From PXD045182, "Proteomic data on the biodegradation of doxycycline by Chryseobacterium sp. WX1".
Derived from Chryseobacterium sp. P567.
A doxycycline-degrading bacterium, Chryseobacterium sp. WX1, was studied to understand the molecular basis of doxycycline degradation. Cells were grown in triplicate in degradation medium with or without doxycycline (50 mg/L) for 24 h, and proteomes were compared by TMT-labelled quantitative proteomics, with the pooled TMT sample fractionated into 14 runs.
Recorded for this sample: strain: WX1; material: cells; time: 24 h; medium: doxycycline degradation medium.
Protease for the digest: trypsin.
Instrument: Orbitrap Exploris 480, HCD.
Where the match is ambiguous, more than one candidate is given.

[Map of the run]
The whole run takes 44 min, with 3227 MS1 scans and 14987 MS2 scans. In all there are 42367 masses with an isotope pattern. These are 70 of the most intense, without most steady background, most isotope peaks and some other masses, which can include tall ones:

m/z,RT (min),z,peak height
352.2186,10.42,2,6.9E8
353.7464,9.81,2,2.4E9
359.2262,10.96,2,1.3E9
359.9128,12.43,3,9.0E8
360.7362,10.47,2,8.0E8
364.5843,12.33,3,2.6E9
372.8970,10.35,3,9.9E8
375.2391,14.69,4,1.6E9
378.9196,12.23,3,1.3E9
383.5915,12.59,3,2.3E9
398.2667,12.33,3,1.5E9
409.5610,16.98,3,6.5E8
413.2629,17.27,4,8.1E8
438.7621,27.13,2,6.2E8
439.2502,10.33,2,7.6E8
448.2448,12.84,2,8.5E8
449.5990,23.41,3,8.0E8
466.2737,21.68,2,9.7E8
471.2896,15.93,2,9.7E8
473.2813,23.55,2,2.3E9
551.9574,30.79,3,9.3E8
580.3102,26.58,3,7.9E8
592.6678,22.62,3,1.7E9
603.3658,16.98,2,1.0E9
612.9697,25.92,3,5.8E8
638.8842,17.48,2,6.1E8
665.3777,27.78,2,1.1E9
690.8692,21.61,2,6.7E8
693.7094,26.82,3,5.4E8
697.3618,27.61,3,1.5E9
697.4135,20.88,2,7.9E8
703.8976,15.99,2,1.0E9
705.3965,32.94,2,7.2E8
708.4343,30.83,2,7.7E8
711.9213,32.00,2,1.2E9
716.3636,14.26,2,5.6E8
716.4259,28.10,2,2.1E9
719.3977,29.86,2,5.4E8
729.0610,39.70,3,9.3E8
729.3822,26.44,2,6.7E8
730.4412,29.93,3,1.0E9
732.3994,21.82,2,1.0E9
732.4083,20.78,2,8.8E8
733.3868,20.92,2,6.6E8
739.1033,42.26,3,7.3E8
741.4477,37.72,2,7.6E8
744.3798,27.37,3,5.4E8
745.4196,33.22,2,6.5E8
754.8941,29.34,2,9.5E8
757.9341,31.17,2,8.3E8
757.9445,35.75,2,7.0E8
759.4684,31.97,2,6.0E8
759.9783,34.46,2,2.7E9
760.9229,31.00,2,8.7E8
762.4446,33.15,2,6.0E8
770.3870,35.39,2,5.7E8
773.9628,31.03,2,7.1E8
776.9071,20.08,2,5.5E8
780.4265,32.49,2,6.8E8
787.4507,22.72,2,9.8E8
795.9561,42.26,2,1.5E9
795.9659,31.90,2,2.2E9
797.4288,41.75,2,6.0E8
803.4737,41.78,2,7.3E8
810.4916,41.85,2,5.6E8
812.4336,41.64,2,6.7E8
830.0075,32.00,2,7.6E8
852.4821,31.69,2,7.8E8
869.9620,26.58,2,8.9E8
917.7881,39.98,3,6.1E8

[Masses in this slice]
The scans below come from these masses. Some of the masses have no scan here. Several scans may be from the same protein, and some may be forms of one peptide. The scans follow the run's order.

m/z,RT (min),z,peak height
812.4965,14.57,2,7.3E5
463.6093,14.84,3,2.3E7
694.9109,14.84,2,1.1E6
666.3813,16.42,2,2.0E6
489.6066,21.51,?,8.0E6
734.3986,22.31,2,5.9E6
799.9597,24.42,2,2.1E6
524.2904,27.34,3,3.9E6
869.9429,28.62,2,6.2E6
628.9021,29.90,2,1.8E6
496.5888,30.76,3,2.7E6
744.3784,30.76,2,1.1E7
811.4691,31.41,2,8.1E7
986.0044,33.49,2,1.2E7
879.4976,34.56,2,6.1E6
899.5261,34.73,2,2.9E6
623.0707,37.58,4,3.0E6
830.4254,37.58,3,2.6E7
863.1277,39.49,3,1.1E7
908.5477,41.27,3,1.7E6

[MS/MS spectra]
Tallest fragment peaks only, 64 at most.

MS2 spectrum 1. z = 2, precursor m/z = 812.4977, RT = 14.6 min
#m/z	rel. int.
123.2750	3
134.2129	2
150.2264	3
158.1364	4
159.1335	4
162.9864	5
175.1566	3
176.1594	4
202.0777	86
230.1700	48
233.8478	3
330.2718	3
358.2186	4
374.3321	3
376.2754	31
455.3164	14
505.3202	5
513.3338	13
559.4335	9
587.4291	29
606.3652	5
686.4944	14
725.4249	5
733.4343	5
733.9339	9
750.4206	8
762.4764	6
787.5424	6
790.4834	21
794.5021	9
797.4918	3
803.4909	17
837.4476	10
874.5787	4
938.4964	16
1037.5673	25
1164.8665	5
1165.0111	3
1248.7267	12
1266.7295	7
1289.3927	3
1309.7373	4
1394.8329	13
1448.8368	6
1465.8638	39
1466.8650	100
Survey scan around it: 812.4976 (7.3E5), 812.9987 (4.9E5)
Rank 1: [+229.1629]-K[+229.1629]VTSGSTEK[+229.1629] [0.99]
Assignments:
cleaved tag: 230.1700
y1: 376.2754
y2: 505.3202
a1: 559.4335
b1: 587.4291
y3: 606.3652
b2: 686.4944
y5: 750.4206
b3: 787.5424
prec-H2O++: 803.4909
y6: 837.4476
b4: 874.5787
y7: 938.4964
y8: 1037.5673
b8: 1248.7267

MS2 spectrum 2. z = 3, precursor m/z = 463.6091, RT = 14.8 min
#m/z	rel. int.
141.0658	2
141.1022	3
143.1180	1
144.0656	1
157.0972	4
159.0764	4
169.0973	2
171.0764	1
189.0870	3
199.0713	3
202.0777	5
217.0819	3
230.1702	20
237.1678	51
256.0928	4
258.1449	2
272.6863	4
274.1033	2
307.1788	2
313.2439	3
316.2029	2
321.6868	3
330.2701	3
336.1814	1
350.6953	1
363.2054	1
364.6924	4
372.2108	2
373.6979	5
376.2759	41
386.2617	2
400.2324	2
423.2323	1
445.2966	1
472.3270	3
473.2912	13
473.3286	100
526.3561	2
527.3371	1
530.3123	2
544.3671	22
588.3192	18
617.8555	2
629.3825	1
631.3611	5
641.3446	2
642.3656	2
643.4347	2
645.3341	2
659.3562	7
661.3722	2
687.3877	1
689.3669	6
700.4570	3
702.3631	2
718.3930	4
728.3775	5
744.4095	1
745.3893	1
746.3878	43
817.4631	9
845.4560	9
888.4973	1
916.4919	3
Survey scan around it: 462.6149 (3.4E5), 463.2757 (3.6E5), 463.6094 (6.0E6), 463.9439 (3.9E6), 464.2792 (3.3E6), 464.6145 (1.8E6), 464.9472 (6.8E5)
Rank 1: DK[+229.1629]DTGVAPK[+229.1629] [0.99]
Assignments:
internal-TG-H2O: 141.0658
internal-AP-CO: 141.1022
internal-GV: 157.0972
internal-TG: 159.0764
internal-AP: 169.0973
internal-DT-CO: 189.0870
internal-DT-H2O: 199.0713
internal-DT: 217.0819
cleaved tag: 230.1702
y2++: 237.1678
internal-DTG-H2O: 256.0928
internal-TGV: 258.1449
y3++: 272.6863
internal-DTG: 274.1033
b4-H2O++: 336.1814
b5-H2O++: 364.6924
b5++: 373.6979
y1: 376.2759
b6++: 423.2323
a2: 445.2966
b2: 473.2912
y2: 473.3286
y3-H2O: 526.3561
y3-NH3: 527.3371
y3: 544.3671
b3: 588.3192
internal-K[+229.1629]DTG: 631.3611
y4: 643.4347
a4: 661.3722
b4: 689.3669
y5: 700.4570
a5: 718.3930
b5-H2O: 728.3775
b5: 746.3878
a6: 817.4631
b6: 845.4560
a7: 888.4973
b7: 916.4919

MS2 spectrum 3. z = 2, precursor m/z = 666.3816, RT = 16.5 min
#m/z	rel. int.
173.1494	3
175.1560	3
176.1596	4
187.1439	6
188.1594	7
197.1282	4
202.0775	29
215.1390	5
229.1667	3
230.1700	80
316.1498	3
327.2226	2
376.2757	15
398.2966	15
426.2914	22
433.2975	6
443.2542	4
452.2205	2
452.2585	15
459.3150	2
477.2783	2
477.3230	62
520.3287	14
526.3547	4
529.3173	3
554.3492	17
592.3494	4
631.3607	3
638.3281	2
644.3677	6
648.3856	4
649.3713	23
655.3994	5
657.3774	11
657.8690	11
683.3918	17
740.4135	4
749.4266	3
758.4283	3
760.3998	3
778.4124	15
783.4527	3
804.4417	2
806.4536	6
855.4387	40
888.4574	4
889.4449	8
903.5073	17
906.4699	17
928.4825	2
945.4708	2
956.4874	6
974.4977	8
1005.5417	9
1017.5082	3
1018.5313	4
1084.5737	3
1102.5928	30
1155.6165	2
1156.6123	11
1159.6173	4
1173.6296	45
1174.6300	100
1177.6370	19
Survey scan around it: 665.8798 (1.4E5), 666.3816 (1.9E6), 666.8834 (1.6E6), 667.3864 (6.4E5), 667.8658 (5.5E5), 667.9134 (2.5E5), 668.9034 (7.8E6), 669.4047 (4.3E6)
Rank 1: [+229.1629]-PVQEGDTK[+229.1629] [0.99]
Assignments:
cleaved tag: 230.1700
b1: 327.2226
y1: 376.2757
a2: 398.2966
b2: 426.2914
y2-H2O: 459.3150
y2: 477.3230
a3: 526.3547
b3: 554.3492
y3: 592.3494
y4-H2O: 631.3607
y4: 649.3713
a4: 655.3994
prec-H2O++: 657.3774
prec-NH3++: 657.8690
b4: 683.3918
b5: 740.4135
y5-H2O: 760.3998
y5: 778.4124
b6: 855.4387
y6-H2O: 888.4574
y6-NH3: 889.4449
y6: 906.4699
b7: 956.4874
y7: 1005.5417

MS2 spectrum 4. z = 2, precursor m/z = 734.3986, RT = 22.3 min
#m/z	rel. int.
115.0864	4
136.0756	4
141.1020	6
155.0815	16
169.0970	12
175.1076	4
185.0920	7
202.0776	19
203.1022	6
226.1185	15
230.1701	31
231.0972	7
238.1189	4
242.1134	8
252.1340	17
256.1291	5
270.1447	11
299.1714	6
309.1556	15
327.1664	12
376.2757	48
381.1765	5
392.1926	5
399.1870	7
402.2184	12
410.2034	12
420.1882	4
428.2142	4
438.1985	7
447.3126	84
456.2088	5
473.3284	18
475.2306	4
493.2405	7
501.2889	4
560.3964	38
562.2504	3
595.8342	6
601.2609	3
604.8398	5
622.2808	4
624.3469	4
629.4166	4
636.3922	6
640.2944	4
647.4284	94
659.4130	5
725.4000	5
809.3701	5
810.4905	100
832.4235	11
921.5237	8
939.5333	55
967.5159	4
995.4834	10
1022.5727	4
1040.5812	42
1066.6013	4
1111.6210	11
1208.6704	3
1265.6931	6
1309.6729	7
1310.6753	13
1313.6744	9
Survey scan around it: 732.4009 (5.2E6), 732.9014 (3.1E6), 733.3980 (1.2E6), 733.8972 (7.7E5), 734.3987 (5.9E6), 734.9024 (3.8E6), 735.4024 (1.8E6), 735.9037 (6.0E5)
Rank 1: TTGPATEYSIAK[+229.1629] [0.99]
Assignments:
Y immonium: 136.0756
internal-PA-CO: 141.1020
internal-GP: 155.0815
internal-PA: 169.0970
a2: 175.1076
b2-H2O: 185.0920
b2: 203.1022
internal-GPA: 226.1185
cleaved tag: 230.1701
internal-TE: 231.0972
internal-TGP-H2O: 238.1189
b3-H2O: 242.1134
internal-PAT-H2O: 252.1340
internal-TGP: 256.1291
internal-PAT: 270.1447
internal-TGPA: 327.1664
y1: 376.2757
internal-PATE: 399.1870
b5-H2O: 410.2034
b5: 428.2142
y2: 447.3126
y3: 560.3964
internal-PATEY: 562.2504
y9-H2O++: 595.8342
y9++: 604.8398
y10-H2O++: 624.3469
y4-H2O: 629.4166
b7-H2O: 640.2944
y4: 647.4284
y5: 810.4905
y6-H2O: 921.5237
y6: 939.5333
y7-H2O: 1022.5727
y7: 1040.5812
y8: 1111.6210
y9: 1208.6704
y10: 1265.6931

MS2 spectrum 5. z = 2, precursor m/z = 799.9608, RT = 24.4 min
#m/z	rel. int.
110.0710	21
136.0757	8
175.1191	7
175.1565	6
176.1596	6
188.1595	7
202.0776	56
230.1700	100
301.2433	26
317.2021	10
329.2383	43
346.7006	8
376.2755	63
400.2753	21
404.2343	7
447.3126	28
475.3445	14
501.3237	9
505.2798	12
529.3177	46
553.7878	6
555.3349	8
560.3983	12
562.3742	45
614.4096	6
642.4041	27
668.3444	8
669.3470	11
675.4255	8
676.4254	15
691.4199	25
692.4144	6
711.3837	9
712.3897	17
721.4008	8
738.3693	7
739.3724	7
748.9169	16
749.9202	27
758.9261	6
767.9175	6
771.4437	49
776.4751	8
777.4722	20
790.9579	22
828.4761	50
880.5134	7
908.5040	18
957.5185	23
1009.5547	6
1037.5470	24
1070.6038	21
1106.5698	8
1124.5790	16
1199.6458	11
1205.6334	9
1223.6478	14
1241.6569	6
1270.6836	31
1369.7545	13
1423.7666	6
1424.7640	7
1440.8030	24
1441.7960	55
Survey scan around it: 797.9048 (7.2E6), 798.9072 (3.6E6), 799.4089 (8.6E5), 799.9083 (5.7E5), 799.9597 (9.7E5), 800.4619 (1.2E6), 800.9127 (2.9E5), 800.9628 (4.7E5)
Rank 1: [+229.1629]-VAELEHESVK[+229.1629] [0.99]
Assignments:
H immonium: 110.0710
cleaved tag: 230.1700
a1: 301.2433
b1: 329.2383
y1: 376.2755
b2: 400.2753
y2: 475.3445
a3: 501.3237
b3: 529.3177
b8-H2O++: 553.7878
y3: 562.3742
a4: 614.4096
b4: 642.4041
y4: 691.4199
b5: 771.4437
prec-H2O++: 790.9579
y5: 828.4761
a6: 880.5134
b6: 908.5040
y6: 957.5185
a7: 1009.5547
b7: 1037.5470
y7: 1070.6038
b8-H2O: 1106.5698
b8: 1124.5790
y8: 1199.6458
b9-H2O: 1205.6334
b9: 1223.6478
y9: 1270.6836

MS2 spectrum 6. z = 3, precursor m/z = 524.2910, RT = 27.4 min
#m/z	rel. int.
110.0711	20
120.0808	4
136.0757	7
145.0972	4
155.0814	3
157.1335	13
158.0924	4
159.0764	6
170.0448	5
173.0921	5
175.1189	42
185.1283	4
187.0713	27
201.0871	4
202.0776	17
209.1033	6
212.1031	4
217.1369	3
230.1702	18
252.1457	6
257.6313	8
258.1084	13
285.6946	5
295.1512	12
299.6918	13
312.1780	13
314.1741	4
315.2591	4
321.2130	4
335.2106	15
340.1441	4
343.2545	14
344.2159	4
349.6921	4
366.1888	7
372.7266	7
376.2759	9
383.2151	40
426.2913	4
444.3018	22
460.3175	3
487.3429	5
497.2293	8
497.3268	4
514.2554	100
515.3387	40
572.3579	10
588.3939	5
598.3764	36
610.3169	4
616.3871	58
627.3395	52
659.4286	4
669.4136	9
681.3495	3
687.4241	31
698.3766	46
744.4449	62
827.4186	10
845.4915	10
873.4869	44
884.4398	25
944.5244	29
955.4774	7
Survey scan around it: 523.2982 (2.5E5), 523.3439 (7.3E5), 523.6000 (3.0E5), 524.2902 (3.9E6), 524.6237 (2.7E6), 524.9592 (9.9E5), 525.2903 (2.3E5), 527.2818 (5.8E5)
Rank 1: [+229.1629]-LTATAGEAIMAHR [0.99]
Assignments:
H immonium: 110.0711
internal-TA-CO: 145.0972
internal-TA-H2O: 155.0814
internal-AI-CO: 157.1335
y1-NH3: 158.0924
internal-GE-CO: 159.0764
internal-TA: 173.0921
y1: 175.1189
internal-AI: 185.1283
internal-GE: 187.0713
internal-EA: 201.0871
internal-AH: 209.1033
cleaved tag: 230.1702
y4++: 257.6313
internal-AGE: 258.1084
y2-NH3: 295.1512
y2: 312.1780
y5++: 314.1741
a1: 315.2591
internal-MAH: 340.1441
b1: 343.2545
y6++: 349.6921
y3-NH3: 366.1888
y3: 383.2151
b2-H2O: 426.2913
b2: 444.3018
a3: 487.3429
y4-NH3: 497.2293
b3-H2O: 497.3268
y4: 514.2554
b3: 515.3387
a4: 588.3939
b4-H2O: 598.3764
y5-NH3: 610.3169
b4: 616.3871
y5: 627.3395
a5: 659.4286
b5-H2O: 669.4136
y6-NH3: 681.3495
b5: 687.4241
y6: 698.3766
b6: 744.4449
y7: 827.4186
a7: 845.4915
b7: 873.4869
y8: 884.4398
b8: 944.5244
y9: 955.4774

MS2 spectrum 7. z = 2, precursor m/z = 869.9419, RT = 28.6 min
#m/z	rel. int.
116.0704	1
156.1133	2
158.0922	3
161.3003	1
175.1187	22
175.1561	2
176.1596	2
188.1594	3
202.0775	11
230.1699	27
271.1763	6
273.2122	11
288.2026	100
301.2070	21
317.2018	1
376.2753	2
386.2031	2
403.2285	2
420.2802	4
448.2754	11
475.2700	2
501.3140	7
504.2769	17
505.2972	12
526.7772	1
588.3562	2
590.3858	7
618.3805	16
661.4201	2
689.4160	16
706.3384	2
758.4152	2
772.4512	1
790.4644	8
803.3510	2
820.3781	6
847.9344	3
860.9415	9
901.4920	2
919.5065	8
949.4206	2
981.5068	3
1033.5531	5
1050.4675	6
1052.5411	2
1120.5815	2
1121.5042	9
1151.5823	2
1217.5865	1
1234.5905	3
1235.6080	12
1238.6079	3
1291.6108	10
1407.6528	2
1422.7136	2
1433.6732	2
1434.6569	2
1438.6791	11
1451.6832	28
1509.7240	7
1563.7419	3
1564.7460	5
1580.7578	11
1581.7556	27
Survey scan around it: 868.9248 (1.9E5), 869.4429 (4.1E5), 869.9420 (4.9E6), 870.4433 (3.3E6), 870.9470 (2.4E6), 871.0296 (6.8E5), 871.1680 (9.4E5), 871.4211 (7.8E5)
Rank 1: [+229.1629]-AFGLATENSDTDIR [0.99]
Assignments:
y1-NH3: 158.0922
y1: 175.1187
cleaved tag: 230.1699
y2-NH3: 271.1763
a1: 273.2122
y2: 288.2026
b1: 301.2070
y3-NH3: 386.2031
y3: 403.2285
a2: 420.2802
b2: 448.2754
y4: 504.2769
b3: 505.2972
a4: 590.3858
b4: 618.3805
a5: 661.4201
b5: 689.4160
y6: 706.3384
b6-H2O: 772.4512
b6: 790.4644
y7-NH3: 803.3510
y7: 820.3781
prec-H2O++: 860.9415
b7-H2O: 901.4920
b7: 919.5065
y8: 949.4206
b8: 1033.5531
y9: 1050.4675
b9: 1120.5815
y10: 1121.5042
y11: 1234.5905
b10: 1235.6080
y12: 1291.6108
b12-H2O: 1433.6732
b12-NH3: 1434.6569
y13: 1438.6791
b12: 1451.6832
Another precursor seems to contribute: [+229.1629]-SGTLTYEAADQVVR [z=2] - b3 475.2700, y4 501.3140, b4 588.3562, y7 758.4152, b7 981.5068, b8 1052.5411, b10 1238.6079, y13 1422.7136

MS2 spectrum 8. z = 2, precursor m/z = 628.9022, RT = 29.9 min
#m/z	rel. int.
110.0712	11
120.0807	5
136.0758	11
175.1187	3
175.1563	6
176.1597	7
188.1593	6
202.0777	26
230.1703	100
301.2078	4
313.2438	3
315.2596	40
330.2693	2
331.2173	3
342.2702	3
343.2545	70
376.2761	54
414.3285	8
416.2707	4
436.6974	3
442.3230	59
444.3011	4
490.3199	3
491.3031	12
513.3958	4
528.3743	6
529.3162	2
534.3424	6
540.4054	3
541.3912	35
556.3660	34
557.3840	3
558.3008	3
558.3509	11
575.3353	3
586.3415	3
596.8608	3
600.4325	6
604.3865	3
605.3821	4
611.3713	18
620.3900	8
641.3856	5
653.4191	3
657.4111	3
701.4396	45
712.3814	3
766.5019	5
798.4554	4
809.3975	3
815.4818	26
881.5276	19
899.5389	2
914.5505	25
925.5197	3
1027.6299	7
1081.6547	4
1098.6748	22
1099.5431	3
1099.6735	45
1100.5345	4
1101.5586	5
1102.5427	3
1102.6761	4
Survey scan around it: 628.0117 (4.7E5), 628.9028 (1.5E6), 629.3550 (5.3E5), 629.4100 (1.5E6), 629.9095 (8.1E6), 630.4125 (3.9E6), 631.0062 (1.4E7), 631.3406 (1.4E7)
Rank 1: [+229.1629]-IVNPIDK[+229.1629] [0.98]
Assignments:
cleaved tag: 230.1703
a1: 315.2596
b1: 343.2545
y1: 376.2761
a2: 414.3285
b2: 442.3230
y2: 491.3031
a3: 528.3743
b3: 556.3660
y3: 604.3865
prec-NH3++: 620.3900
b4: 653.4191
y4: 701.4396
b5: 766.5019
y5-NH3: 798.4554
y5: 815.4818
b6: 881.5276
y6: 914.5505

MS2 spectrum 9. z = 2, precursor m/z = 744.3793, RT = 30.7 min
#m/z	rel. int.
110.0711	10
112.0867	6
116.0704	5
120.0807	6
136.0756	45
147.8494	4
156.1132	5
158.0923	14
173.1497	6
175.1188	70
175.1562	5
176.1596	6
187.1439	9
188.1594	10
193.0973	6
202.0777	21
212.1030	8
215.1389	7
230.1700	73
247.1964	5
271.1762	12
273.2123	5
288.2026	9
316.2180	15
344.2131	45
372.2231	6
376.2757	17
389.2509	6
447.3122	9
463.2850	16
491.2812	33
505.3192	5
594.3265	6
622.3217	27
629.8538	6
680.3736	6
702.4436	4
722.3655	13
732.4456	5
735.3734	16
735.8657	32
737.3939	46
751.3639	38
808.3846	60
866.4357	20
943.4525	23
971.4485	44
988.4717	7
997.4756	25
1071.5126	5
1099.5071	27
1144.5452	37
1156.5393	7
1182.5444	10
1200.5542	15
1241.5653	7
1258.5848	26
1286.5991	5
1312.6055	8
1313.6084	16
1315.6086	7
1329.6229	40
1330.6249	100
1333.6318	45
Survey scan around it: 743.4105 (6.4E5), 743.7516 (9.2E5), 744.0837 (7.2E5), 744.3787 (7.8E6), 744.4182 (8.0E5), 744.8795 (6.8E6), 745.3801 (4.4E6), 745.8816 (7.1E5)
Rank 1: [+229.1629]-NFMEGYQTLR [0.99]
Assignments:
R-NH3 immonium: 112.0867
F immonium: 120.0807
Y immonium: 136.0756
y1-NH3: 158.0923
y1: 175.1188
internal-TL-CO: 187.1439
internal-TL: 215.1389
cleaved tag: 230.1700
y2-NH3: 271.1762
y2: 288.2026
a1: 316.2180
b1: 344.2131
y3-NH3: 372.2231
y3: 389.2509
a2: 463.2850
b2: 491.2812
a3: 594.3265
b3: 622.3217
y5: 680.3736
prec-H2O++: 735.3734
prec-NH3++: 735.8657
y6: 737.3939
b4: 751.3639
b5: 808.3846
y7: 866.4357
a6: 943.4525
b6: 971.4485
y8: 997.4756
a7: 1071.5126
b7: 1099.5071
y9: 1144.5452
b8-H2O: 1182.5444
b8: 1200.5542

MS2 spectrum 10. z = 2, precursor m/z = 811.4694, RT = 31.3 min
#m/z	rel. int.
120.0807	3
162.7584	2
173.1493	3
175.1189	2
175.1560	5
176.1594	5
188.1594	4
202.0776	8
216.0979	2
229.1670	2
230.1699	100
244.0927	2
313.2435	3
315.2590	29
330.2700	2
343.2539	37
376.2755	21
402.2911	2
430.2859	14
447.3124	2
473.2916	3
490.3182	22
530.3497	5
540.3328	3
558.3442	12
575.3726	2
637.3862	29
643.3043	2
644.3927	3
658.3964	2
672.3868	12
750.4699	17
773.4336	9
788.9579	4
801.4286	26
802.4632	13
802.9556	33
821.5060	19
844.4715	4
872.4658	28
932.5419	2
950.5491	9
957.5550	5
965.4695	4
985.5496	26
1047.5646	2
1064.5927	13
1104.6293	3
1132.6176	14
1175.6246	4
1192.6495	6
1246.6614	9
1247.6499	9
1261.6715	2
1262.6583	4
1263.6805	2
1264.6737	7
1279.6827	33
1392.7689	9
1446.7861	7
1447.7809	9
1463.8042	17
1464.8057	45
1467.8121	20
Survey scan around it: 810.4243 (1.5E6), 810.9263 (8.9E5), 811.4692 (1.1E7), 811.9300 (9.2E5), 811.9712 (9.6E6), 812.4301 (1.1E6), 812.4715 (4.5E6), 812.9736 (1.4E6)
Rank 1: [+229.1629]-ISQNEALFNK[+229.1629] [0.99]
Assignments:
F immonium: 120.0807
internal-SQ: 216.0979
cleaved tag: 230.1699
internal-NE: 244.0927
a1: 315.2590
b1: 343.2539
y1: 376.2755
a2: 402.2911
b2: 430.2859
y2-NH3: 473.2916
y2: 490.3182
a3: 530.3497
b3-H2O: 540.3328
b3: 558.3442
y3: 637.3862
a4: 644.3927
b4: 672.3868
y4: 750.4699
a5: 773.4336
b5: 801.4286
prec-H2O++: 802.4632
prec-NH3++: 802.9556
y5: 821.5060
a6: 844.4715
b6: 872.4658
y6-H2O: 932.5419
y6: 950.5491
a7: 957.5550
b7: 985.5496
y7-NH3: 1047.5646
y7: 1064.5927
a8: 1104.6293
b8: 1132.6176
y8-NH3: 1175.6246
y8: 1192.6495
b9: 1246.6614
y9-H2O: 1261.6715
y9-NH3: 1262.6583
y9: 1279.6827

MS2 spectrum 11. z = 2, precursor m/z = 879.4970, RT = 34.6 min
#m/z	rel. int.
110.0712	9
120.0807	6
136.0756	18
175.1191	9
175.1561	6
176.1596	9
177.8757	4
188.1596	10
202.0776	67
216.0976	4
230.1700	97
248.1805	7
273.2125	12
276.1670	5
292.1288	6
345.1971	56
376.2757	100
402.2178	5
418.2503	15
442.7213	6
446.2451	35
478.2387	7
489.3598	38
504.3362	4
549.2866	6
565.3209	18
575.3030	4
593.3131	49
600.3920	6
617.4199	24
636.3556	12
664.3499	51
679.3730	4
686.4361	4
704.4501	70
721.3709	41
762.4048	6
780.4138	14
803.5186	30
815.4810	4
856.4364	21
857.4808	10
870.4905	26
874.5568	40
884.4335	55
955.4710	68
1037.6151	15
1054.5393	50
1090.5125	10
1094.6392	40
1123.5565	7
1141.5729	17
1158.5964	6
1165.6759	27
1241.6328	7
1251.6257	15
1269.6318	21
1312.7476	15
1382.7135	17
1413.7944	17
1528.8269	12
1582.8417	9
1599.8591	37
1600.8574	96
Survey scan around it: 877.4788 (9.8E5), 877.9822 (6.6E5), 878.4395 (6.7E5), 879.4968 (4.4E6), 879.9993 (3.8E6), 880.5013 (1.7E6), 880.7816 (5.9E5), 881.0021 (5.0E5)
Rank 1: [+229.1629]-DTFAGYAVSQIK[+229.1629] [0.99]
Assignments:
F immonium: 120.0807
Y immonium: 136.0756
internal-SQ: 216.0976
cleaved tag: 230.1700
internal-AGY: 292.1288
b1: 345.1971
y1: 376.2757
a2: 418.2503
b2: 446.2451
y2: 489.3598
a3: 565.3209
b3-H2O: 575.3030
b3: 593.3131
y3-NH3: 600.3920
y3: 617.4199
a4: 636.3556
b4: 664.3499
y4-H2O: 686.4361
y4: 704.4501
b5: 721.3709
y5: 803.5186
a6: 856.4364
prec-H2O++: 870.4905
y6: 874.5568
b6: 884.4335
b7: 955.4710
y7: 1037.6151
b8: 1054.5393
y8: 1094.6392
b9-H2O: 1123.5565
b9: 1141.5729
y9: 1165.6759
a10: 1241.6328
b10-H2O: 1251.6257
b10: 1269.6318
y10: 1312.7476
b11: 1382.7135
y11: 1413.7944

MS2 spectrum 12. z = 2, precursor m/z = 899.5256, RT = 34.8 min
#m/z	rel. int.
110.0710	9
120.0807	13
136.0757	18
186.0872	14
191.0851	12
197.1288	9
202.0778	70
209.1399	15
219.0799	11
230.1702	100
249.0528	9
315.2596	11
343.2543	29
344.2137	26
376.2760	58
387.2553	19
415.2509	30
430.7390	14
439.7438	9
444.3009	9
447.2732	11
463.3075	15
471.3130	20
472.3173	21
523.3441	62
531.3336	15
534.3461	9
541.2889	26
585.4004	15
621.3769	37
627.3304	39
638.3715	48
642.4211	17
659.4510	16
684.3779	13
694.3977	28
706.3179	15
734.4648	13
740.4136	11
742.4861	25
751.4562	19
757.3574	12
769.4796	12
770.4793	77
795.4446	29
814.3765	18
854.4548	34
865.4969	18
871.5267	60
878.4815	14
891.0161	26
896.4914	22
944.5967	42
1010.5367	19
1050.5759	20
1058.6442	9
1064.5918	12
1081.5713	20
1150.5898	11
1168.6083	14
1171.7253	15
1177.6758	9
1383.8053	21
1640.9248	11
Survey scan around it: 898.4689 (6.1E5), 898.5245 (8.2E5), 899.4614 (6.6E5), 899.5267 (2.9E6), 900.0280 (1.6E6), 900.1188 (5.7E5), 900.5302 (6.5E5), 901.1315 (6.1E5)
Rank 1: [+229.1629]-NAPDLNPLISASK[+229.1629] [0.99]
Assignments:
cleaved tag: 230.1702
b1: 344.2137
y1: 376.2760
a2: 387.2553
b2: 415.2509
y2: 463.3075
y3: 534.3461
y4: 621.3769
b4: 627.3304
y5: 734.4648
b5: 740.4136
b6: 854.4548
prec-NH3++: 891.0161
y7: 944.5967
y8: 1058.6442
b8: 1064.5918
y9: 1171.7253
b9: 1177.6758
y11: 1383.8053

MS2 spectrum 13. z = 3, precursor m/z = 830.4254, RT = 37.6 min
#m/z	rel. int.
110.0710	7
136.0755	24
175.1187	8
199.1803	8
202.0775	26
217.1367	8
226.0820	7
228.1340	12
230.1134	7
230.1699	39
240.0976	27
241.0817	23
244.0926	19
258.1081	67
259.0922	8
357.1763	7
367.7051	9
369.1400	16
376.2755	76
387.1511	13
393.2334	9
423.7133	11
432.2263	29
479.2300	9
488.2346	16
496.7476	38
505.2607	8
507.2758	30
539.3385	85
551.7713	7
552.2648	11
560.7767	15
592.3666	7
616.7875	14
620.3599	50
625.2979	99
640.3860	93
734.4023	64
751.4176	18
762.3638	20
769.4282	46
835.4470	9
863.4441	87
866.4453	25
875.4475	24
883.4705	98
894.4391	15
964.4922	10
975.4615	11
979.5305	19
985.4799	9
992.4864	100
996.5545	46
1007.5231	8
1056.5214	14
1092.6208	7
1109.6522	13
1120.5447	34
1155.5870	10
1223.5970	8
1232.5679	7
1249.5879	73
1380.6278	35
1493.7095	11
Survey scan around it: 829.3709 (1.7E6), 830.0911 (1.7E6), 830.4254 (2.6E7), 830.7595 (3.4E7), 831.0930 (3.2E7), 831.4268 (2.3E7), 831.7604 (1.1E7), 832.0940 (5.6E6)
Rank 1: [+229.1629]-YNLNEEQEMLLNETYK[+229.1629] [0.99]
Assignments:
Y immonium: 136.0755
internal-NE-H2O: 226.0820
internal-NL: 228.1340
internal-EQ-CO: 230.1134
cleaved tag: 230.1699
internal-EQ-H2O: 240.0976
internal-EE-H2O: 241.0817
internal-NE: 244.0926
internal-EQ: 258.1081
internal-EE: 259.0922
internal-LNE: 357.1763
internal-EEQ-H2O: 369.1400
y1: 376.2755
internal-EEQ: 387.1511
b1: 393.2334
b2: 507.2758
y2: 539.3385
a3: 592.3666
b3: 620.3599
y3: 640.3860
b4: 734.4023
y4-H2O: 751.4176
y4: 769.4282
a5: 835.4470
b5: 863.4441
y5-NH3: 866.4453
y5: 883.4705
a6: 964.4922
b6-NH3: 975.4615
y6-NH3: 979.5305
b6: 992.4864
y6: 996.5545
y7-NH3: 1092.6208
b7: 1120.5447
b8-NH3: 1232.5679
b8: 1249.5879
b9: 1380.6278
b10: 1493.7095

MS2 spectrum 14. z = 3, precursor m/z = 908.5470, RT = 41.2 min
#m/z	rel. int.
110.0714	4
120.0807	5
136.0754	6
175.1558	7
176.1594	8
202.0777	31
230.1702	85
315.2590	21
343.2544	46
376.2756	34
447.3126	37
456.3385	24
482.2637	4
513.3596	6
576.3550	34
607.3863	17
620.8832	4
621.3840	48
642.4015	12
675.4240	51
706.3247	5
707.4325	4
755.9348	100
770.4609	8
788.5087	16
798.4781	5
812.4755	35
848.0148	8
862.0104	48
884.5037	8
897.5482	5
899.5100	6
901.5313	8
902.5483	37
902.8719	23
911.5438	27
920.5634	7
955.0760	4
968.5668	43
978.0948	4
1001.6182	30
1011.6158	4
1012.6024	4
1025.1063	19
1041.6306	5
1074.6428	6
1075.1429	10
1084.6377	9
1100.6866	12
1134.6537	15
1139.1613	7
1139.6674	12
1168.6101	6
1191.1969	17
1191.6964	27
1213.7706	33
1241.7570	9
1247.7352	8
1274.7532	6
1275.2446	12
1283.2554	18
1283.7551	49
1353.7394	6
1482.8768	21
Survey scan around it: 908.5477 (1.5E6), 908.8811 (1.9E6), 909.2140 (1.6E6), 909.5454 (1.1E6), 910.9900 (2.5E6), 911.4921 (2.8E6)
Rank 1: [+229.1629]-IIGEQNK[+229.1629]PGDLVVNIVEAK[+229.1629] [0.99]
Assignments:
cleaved tag: 230.1702
a1: 315.2590
b1: 343.2544
y1: 376.2756
y2: 447.3126
b2: 456.3385
internal-PGDLV: 482.2637
b3: 513.3596
y3: 576.3550
y9++: 607.3863
b7++: 621.3840
b4: 642.4015
y4: 675.4240
b10++: 755.9348
b5: 770.4609
y5: 788.5087
b11++: 812.4755
b12++: 862.0104
b6: 884.5037
y6: 902.5483
prec-NH3+++: 902.8719
b13++: 911.5438
y13++: 920.5634
b14++: 968.5668
y7: 1001.6182
b15++: 1025.1063
b16++: 1074.6428
b16++ isotope: 1075.1429
y8: 1100.6866
y17++: 1134.6537
b17++: 1139.1613
b17++ isotope: 1139.6674
y18++: 1191.1969
y18++ isotope: 1191.6964
y9: 1213.7706
b7: 1241.7570
y12: 1482.8768

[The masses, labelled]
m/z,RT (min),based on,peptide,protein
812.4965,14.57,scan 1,[+229.1629]-K[+229.1629]VTSGSTEK[+229.1629],Nucleotide sugar dehydrogenase (A0A411DJQ3)
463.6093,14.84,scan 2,DK[+229.1629]DTGVAPK[+229.1629],typA
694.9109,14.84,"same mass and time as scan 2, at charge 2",DK[+229.1629]DTGVAPK[+229.1629],typA
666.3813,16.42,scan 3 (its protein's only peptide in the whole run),[+229.1629]-PVQEGDTK[+229.1629],Amino acid transporter (A0A0N0ZWR3) (rests on one peptide)
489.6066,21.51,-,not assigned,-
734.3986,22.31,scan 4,TTGPATEYSIAK[+229.1629],typA
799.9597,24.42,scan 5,[+229.1629]-VAELEHESVK[+229.1629],oligopeptidase A (A0A411DJW3)
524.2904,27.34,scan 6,[+229.1629]-LTATAGEAIMAHR,typA
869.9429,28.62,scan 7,[+229.1629]-AFGLATENSDTDIR,Nucleotidyltransferase (A0A411DQK8)
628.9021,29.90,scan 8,[+229.1629]-IVNPIDK[+229.1629],Nucleotidyltransferase (A0A411DQK8)
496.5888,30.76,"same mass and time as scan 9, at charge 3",[+229.1629]-NFMEGYQTLR,oligopeptidase A (A0A411DJW3)
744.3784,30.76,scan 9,[+229.1629]-NFMEGYQTLR,oligopeptidase A (A0A411DJW3)
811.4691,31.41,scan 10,[+229.1629]-ISQNEALFNK[+229.1629],oligopeptidase A (A0A411DJW3)
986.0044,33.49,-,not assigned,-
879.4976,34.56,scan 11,[+229.1629]-DTFAGYAVSQIK[+229.1629],Nucleotidyltransferase (A0A411DQK8)
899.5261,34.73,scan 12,[+229.1629]-NAPDLNPLISASK[+229.1629],Nucleotide sugar dehydrogenase (A0A411DJQ3)
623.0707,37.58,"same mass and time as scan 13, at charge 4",[+229.1629]-YNLNEEQEMLLNETYK[+229.1629],oligopeptidase A (A0A411DJW3)
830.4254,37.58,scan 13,[+229.1629]-YNLNEEQEMLLNETYK[+229.1629],oligopeptidase A (A0A411DJW3)
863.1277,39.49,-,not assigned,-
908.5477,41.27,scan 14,[+229.1629]-IIGEQNK[+229.1629]PGDLVVNIVEAK[+229.1629],typA

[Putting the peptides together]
- Scans 1 and 12: 2 peptides of Nucleotide sugar dehydrogenase (EU348_05100, A0A411DJQ3, Chryseobacterium indologenes). These scans cover residues 100-112 and 178-186 of its 431 residues.
- Scans 2, 4, 6 and 14: 4 peptides of Large ribosomal subunit assembly factor BipA (typA, A0A411DHI4, Chryseobacterium indologenes). These scans cover residues 452-464, 487-498, 518-536 and 547-555 of its 601 residues.
- Scans 5, 9, 10 and 13: 4 peptides of oligopeptidase A (EU348_05325, A0A411DJW3, Chryseobacterium indologenes). These scans cover residues 103-112, 123-138, 536-545 and 560-569 of its 672 residues.
- Scans 7, 8 and 11: 3 peptides of Nucleotidyltransferase (EU348_16275, A0A411DQK8, Chryseobacterium indologenes). These scans cover residues 22-35, 113-124 and 133-139 of its 354 residues.